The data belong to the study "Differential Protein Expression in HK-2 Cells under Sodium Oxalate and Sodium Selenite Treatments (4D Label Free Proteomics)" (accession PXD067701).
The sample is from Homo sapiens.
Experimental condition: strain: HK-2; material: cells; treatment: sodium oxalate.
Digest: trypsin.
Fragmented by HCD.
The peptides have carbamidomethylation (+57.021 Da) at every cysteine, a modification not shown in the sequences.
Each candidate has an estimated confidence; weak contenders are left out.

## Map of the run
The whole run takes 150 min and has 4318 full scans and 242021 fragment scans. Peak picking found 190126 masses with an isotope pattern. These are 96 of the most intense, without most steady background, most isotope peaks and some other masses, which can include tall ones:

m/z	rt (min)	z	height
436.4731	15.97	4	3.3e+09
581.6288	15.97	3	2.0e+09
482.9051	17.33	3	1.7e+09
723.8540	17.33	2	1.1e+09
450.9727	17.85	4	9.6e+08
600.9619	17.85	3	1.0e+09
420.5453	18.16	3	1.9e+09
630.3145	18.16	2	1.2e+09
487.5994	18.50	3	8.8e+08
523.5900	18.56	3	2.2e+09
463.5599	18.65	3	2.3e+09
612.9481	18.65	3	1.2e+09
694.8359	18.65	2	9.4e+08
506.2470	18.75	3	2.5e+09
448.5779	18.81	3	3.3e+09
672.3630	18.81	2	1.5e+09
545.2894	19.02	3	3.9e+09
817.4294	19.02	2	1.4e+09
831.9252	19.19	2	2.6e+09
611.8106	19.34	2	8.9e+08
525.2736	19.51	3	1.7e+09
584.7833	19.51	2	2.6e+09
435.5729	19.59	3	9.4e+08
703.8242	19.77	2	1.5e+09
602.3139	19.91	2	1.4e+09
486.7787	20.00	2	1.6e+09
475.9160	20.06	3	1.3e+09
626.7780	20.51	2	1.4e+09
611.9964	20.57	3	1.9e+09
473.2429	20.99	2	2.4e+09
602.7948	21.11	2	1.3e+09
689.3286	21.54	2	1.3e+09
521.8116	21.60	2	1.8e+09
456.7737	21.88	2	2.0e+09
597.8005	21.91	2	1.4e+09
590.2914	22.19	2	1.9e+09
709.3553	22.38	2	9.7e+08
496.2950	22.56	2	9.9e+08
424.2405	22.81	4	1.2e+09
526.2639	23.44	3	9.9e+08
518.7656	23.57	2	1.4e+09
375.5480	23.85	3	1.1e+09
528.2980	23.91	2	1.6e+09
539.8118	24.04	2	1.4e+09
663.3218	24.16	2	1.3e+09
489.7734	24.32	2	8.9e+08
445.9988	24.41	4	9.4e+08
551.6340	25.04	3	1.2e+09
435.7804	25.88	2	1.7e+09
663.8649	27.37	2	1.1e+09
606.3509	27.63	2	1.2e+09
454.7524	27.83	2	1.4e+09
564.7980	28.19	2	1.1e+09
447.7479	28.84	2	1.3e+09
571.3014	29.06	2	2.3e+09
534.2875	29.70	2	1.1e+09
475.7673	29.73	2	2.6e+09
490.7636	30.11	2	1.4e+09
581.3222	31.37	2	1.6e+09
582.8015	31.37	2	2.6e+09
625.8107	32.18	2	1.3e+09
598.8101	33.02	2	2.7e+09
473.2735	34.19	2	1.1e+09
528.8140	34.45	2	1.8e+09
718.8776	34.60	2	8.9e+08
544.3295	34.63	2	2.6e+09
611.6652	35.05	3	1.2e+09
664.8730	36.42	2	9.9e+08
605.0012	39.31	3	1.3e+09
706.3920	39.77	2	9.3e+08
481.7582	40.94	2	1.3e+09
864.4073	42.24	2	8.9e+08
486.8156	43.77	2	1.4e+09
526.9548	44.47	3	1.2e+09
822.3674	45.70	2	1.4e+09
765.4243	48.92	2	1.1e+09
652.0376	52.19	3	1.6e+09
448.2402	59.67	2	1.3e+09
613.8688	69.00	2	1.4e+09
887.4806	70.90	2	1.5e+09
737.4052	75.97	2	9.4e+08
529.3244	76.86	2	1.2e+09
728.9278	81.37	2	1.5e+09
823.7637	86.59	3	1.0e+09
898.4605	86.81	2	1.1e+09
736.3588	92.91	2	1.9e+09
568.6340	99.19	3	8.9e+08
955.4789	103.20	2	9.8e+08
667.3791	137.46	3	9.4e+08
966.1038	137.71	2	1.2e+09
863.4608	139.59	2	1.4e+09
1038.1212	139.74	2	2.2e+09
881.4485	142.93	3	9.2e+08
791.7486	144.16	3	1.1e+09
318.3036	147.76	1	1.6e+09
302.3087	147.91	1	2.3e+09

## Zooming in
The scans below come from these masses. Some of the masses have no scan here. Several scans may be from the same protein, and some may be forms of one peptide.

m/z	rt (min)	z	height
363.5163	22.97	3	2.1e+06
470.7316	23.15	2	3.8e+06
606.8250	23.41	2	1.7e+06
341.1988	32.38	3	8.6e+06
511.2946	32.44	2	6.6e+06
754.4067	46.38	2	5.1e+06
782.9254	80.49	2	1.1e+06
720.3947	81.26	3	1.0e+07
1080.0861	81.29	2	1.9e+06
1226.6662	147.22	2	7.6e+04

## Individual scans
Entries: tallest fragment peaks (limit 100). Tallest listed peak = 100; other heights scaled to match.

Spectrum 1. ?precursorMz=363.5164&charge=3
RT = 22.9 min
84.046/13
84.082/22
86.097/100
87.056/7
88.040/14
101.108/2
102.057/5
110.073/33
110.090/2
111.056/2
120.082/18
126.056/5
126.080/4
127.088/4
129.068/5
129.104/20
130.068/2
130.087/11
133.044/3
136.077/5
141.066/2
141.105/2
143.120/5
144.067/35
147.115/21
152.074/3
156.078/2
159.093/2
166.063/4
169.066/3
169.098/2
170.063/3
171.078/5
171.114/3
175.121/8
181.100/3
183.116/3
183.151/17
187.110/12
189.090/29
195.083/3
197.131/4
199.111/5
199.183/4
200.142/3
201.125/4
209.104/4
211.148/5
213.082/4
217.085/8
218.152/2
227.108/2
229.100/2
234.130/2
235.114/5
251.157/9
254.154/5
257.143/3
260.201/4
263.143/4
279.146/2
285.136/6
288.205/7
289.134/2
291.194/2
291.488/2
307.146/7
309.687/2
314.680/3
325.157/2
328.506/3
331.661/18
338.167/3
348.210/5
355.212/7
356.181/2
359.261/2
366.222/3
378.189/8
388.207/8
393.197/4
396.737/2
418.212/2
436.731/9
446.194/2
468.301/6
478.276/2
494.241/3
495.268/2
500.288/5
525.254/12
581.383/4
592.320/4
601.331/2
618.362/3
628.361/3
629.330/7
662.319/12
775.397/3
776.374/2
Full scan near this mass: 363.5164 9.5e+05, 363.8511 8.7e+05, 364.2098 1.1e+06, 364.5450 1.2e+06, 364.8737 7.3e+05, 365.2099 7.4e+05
Peak assignments: y1 = 147.115, y2 = 307.146, y3 = 378.189, y4 = 525.254, y5 = 662.319, y5²⁺ = 331.661, y6 = 775.397, y6²⁺ = 388.207, y7²⁺ = 436.731, y7³⁺ = 291.488, b2 = 217.085, b6²⁺ = 356.181, y1-H2O = 129.104, y1-NH3 = 130.087, y2-H2O = 289.134, a1 = 88.040, a2 = 189.090, internal TP-CO = 171.114, internal TP-H2O = 181.100, internal PL-CO = 183.151, internal TP = 199.111, internal PL = 211.148, internal HF-CO = 257.143, internal HF = 285.136, internal PLH = 348.210, imm(K-NH3) = 84.082, imm(L/I) = 86.097, imm(K) = 101.108, imm(H) = 110.073, imm(F) = 120.082, imm(C(cam)) = 133.044
Sequence: DTPLHFACK, probability 0.99

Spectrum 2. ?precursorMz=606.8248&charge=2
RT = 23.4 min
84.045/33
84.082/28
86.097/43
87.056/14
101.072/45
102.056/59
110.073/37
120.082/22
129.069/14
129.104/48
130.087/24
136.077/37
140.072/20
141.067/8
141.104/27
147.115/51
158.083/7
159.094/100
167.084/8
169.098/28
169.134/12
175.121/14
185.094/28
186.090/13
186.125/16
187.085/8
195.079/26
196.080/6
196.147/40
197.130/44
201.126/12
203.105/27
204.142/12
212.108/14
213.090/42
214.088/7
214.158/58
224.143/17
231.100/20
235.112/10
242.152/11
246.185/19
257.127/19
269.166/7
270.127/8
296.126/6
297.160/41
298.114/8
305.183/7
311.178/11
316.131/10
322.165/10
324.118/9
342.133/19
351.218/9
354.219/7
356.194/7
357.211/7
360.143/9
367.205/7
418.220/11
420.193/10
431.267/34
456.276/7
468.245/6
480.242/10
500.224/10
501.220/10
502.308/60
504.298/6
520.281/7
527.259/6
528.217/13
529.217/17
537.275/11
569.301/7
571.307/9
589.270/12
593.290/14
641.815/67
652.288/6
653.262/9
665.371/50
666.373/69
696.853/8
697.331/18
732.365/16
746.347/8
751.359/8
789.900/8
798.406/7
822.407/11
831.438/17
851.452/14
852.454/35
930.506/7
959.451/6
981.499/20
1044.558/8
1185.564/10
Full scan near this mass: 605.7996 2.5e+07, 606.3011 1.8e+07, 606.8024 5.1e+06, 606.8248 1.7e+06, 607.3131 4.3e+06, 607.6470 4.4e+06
Peak assignments: y1 = 147.115, y3 = 305.183, y4 = 468.245, y5 = 569.301, y6 = 732.365, y7 = 831.438, y8 = 930.506, y9 = 1044.558, y10²⁺ = 571.307, b2 = 169.098, y1-H2O = 129.104, y1-NH3 = 130.087, y2-H2O = 186.125, a2 = 141.104, imm(K-NH3) = 84.082, imm(N) = 87.056, imm(Y) = 136.077
Sequence: APNVVYTYTGK, probability 0.90

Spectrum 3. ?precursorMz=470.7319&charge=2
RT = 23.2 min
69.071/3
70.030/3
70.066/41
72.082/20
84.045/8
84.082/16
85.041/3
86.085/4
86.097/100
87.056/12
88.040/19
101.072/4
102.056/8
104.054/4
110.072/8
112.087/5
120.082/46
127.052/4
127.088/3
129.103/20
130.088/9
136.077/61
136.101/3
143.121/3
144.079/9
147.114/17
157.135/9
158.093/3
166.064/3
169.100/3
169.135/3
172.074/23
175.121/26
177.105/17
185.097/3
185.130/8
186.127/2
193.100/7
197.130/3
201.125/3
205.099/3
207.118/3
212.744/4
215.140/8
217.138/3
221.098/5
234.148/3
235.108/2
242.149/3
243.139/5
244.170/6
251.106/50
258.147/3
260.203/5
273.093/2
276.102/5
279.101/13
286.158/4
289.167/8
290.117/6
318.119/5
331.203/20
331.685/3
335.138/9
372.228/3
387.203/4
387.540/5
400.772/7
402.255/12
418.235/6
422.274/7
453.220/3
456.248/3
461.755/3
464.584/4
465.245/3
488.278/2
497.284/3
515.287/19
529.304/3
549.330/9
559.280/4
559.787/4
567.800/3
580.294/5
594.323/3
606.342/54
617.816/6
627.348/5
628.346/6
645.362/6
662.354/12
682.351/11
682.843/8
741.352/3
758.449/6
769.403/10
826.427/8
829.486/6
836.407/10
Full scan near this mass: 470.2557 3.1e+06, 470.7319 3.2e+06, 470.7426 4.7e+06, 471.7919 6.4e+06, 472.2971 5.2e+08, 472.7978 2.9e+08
Peak assignments: y1 = 147.114, y2 = 234.148, y3 = 331.203, y4 = 418.235, y5 = 515.287, y5²⁺ = 258.147, y6 = 662.354, y6²⁺ = 331.685, b2 = 279.101, y1-H2O = 129.103, y1-NH3 = 130.088, y5-H2O = 497.284, a1 = 88.040, a2 = 251.106, imm(P) = 70.066, imm(K-NH3) = 84.082, imm(F) = 120.082, imm(Y) = 136.077
Sequence: DYFPSPSK, probability 0.90

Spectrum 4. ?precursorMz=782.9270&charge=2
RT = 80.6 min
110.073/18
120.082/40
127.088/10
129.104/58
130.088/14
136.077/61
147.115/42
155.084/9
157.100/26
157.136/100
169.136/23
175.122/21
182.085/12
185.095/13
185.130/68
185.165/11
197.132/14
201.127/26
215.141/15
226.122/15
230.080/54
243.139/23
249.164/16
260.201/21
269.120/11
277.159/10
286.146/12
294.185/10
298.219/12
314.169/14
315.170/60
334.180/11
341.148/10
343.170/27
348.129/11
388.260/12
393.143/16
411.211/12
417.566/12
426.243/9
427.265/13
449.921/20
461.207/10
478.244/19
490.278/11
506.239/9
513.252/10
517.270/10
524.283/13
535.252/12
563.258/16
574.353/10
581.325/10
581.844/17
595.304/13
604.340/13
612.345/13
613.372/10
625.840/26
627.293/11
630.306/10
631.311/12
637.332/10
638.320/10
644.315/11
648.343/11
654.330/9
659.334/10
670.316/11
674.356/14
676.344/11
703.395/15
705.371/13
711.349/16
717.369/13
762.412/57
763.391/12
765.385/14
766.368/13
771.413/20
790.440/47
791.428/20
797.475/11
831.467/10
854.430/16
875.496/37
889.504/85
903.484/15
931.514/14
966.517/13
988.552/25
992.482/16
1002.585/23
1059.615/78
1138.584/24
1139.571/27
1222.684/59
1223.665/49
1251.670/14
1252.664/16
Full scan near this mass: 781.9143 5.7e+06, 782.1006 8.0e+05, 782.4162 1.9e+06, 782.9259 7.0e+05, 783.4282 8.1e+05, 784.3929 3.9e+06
Peak assignments: y1 = 147.115, y2 = 260.201, y5 = 574.353, y6 = 703.395, y7 = 790.440, y8 = 889.504, y9 = 1002.585, y10 = 1059.615, y11 = 1222.684, b3 = 230.080, b4 = 343.170, b5 = 506.239, b6 = 563.258, b7 = 676.344, y1-H2O = 129.104, y1-NH3 = 130.088, y13-NH3²⁺ = 717.369, a4 = 315.170, a7 = 648.343, internal IYG = 334.180, imm(Y) = 136.077
Sequence: GGDIYGIVSENSLIK, probability 0.99

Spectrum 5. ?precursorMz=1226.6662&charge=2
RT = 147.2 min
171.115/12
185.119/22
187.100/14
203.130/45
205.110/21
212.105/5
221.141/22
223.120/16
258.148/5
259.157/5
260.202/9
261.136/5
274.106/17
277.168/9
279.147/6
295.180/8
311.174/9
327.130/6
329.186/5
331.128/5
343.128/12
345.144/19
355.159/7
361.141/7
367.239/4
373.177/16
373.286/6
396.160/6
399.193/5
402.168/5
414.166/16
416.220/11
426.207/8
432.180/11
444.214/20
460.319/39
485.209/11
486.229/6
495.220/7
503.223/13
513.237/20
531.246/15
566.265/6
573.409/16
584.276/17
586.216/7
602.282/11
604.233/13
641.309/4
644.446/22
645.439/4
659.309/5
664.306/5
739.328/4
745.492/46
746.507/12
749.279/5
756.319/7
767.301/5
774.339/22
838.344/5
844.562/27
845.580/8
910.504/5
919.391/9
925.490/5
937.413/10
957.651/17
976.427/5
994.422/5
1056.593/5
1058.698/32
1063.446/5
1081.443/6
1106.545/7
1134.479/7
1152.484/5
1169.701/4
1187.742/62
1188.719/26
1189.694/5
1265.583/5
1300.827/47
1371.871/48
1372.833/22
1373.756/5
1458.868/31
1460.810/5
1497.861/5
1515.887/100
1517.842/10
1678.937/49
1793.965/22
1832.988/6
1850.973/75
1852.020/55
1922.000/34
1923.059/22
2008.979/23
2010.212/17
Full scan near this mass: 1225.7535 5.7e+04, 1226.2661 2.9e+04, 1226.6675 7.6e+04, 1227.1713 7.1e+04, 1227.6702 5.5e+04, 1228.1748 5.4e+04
Peak assignments: y2 = 260.202, y3 = 373.286, y4 = 460.319, y5 = 573.409, y6 = 644.446, y7 = 745.492, y8 = 844.562, y9 = 957.651, y10 = 1058.698, y11 = 1187.742, y12 = 1300.827, y13 = 1371.871, b2 = 171.115, b3 = 258.148, b4 = 373.177, b5 = 444.214, b6 = 531.246, b7 = 602.282, b8 = 659.309, b9 = 774.339, b10 = 937.413, b11 = 994.422, b13 = 1152.484, b14 = 1265.583, b5-H2O = 426.207, b6-H2O = 513.237, b7-H2O = 584.276, b9-H2O = 756.319, b10-H2O = 919.391, b11-H2O = 976.427, b12-H2O = 1063.446, b13-H2O = 1134.479, a5 = 416.220, internal SDA = 274.106, internal GSAI = 329.186, internal SAGD = 331.128, internal DASA = 345.144, internal SDAS = 361.141
Sequence: AVSDASAGDYGSAIETLVTAISLIK, probability 0.99

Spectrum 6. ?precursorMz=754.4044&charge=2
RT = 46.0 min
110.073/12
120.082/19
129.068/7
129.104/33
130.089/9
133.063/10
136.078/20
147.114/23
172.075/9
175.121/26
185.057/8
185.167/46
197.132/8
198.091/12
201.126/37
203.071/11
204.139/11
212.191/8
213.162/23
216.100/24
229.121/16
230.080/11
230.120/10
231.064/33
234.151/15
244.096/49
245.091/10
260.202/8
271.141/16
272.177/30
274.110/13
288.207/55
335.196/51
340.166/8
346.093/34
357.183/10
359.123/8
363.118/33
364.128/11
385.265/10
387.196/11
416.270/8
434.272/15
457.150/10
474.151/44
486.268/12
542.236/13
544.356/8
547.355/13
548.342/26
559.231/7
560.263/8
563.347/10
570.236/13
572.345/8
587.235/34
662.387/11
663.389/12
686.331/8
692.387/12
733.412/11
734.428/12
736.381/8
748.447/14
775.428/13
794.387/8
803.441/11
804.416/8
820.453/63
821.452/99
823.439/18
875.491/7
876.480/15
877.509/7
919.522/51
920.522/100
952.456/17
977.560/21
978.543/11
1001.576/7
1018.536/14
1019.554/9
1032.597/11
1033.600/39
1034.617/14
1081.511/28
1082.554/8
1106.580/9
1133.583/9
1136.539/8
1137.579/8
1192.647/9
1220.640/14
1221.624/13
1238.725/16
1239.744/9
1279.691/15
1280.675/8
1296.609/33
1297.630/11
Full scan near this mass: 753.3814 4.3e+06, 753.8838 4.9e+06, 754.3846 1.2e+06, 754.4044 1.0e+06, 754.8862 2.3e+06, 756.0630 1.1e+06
Peak assignments: y1 = 175.121, y2 = 272.177, y3 = 385.265, y6 = 748.447, y8 = 977.560, y10 = 1192.647, y11 = 1279.691, b2 = 229.121, a2 = 201.126, imm(Y) = 136.078
Sequence: DISSQTQSIYIPR, probability 0.75; or something unlisted, probability 0.25

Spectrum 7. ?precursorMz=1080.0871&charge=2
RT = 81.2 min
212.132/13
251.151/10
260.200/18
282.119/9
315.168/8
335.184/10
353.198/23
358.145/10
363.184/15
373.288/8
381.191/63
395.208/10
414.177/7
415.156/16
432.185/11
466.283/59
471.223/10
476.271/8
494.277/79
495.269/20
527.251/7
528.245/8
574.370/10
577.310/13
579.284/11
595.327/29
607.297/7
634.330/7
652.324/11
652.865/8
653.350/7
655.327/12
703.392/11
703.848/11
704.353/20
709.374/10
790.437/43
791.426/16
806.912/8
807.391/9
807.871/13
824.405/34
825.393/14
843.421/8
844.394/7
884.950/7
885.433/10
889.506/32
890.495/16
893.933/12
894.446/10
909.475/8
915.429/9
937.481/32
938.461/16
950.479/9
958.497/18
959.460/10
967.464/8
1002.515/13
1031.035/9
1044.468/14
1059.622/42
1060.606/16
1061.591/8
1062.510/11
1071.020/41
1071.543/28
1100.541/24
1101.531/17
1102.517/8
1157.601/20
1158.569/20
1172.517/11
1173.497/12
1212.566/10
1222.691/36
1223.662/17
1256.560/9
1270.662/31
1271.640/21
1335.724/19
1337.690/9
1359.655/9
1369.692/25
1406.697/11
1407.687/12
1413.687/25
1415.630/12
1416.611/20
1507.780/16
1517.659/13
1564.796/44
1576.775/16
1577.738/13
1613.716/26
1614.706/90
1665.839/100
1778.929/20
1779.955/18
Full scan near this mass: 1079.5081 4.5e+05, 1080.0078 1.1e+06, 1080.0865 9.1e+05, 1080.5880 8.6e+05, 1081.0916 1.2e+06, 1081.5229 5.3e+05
Against scan 4, this peptide measures about 594.32 Da heavier. Shared peaks include that scan's y2, y6, y7, y8, y10 and y11. Moved by the same mass: scan 4's b3 to 824.405 (b9 here), b4 to 937.481 (b10 here), b5 to 1100.541 (b11 here), b7 to 1270.662 (b13 here).
Peak assignments: y2 = 260.200, y3 = 373.288, y5 = 574.370, y6 = 703.392, y7 = 790.437, y8 = 889.506, y10 = 1059.622, y11 = 1222.691, y14 = 1507.780, y15 = 1564.796, y16 = 1665.839, y17 = 1778.929, y18²⁺ = 958.497, b4 = 381.191, b5 = 494.277, b6 = 595.327, b8 = 709.374, b9 = 824.405, b10 = 937.481, b11 = 1100.541, b12²⁺ = 579.284, b13 = 1270.662, b14 = 1369.692, b18²⁺ = 893.933, b19²⁺ = 950.479, b4-H2O = 363.184, b5-H2O = 476.271, b6-H2O = 577.310, b7-H2O = 634.330, b18-H2O²⁺ = 884.950, b18-NH3²⁺ = 885.433, a4 = 353.198, a5 = 466.283, p-NH3²⁺ = 1071.543, internal HI = 251.151, internal NSL = 315.168, internal GSHI = 395.208
Sequence: VGSHITGGDIYGIVSENSLIK, probability 0.99

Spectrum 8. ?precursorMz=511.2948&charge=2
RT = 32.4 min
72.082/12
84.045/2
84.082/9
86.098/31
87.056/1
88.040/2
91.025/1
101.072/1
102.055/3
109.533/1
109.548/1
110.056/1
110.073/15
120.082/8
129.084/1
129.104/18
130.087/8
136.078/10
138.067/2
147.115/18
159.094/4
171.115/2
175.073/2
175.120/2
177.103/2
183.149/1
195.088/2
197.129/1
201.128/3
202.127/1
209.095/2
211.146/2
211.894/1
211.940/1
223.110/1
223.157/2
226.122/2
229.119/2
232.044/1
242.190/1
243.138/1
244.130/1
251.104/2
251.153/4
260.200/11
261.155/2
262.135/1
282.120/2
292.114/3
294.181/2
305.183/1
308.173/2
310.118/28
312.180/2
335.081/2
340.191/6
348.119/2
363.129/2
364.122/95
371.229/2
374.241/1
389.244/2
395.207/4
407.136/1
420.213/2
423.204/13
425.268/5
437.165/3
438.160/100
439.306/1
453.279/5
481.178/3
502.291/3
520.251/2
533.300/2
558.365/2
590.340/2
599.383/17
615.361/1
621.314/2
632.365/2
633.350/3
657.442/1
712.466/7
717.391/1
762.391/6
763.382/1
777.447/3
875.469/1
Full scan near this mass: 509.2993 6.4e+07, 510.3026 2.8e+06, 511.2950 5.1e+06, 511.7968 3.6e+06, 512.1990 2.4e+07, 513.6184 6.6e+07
Peak assignments: y1 = 147.115, y2 = 260.200, y3 = 389.244, y5 = 599.383, y6 = 712.466, y7²⁺ = 425.268, b3 = 310.118, b4 = 423.204, b5 = 520.251, b6 = 633.350, b7 = 762.391, b8 = 875.469, y1-H2O = 129.104, y1-NH3 = 130.087, y2-H2O = 242.190, y3-H2O = 371.229, b6-H2O²⁺ = 308.173, a1 = 88.040, a3 = 282.120, a4 = 395.207, p-H2O²⁺ = 502.291, internal PIE = 340.191, internal LPIE = 453.279, imm(E-H2O) = 84.045, imm(K-NH3) = 84.082, imm(L/I) = 86.098, imm(E) = 102.055, imm(H) = 110.073
Sequence: DGHLPIEIK, probability 0.99

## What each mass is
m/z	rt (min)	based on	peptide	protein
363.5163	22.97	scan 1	DTPLHFACK	ANKLE2
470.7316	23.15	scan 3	DYFPSPSK	ANKLE2
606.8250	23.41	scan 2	APNVVYTYTGK	CPSF6
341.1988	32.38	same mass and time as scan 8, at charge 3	DGHLPIEIK	NAMPT
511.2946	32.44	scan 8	DGHLPIEIK	NAMPT
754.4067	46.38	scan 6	DISSQTQSIYIPR (uncertain)	ATP6V1A, if the peptide is right
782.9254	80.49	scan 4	GGDIYGIVSENSLIK	ATP6V1A
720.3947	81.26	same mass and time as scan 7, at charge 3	VGSHITGGDIYGIVSENSLIK	ATP6V1A
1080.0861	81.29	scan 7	VGSHITGGDIYGIVSENSLIK	ATP6V1A
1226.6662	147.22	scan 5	AVSDASAGDYGSAIETLVTAISLIK	CPSF6

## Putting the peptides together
- Scans 1 and 3: 2 peptides of Ankyrin repeat and LEM domain-containing protein 2 (ANKLE2, Q86XL3). These scans cover residues 255-262 and 413-421 of its 938 residues.
- Scans 2 and 5: 2 peptides of Cleavage and polyadenylation specificity factor subunit 6 (CPSF6, Q16630). These scans cover residues 69-79 and 432-456 of its 551 residues.
- Scans 4 and 7: 2 peptides of V-type proton ATPase catalytic subunit A (ATP6V1A, P38606). These scans cover residues 143-163 of its 617 residues. Scan 6 may belong here too.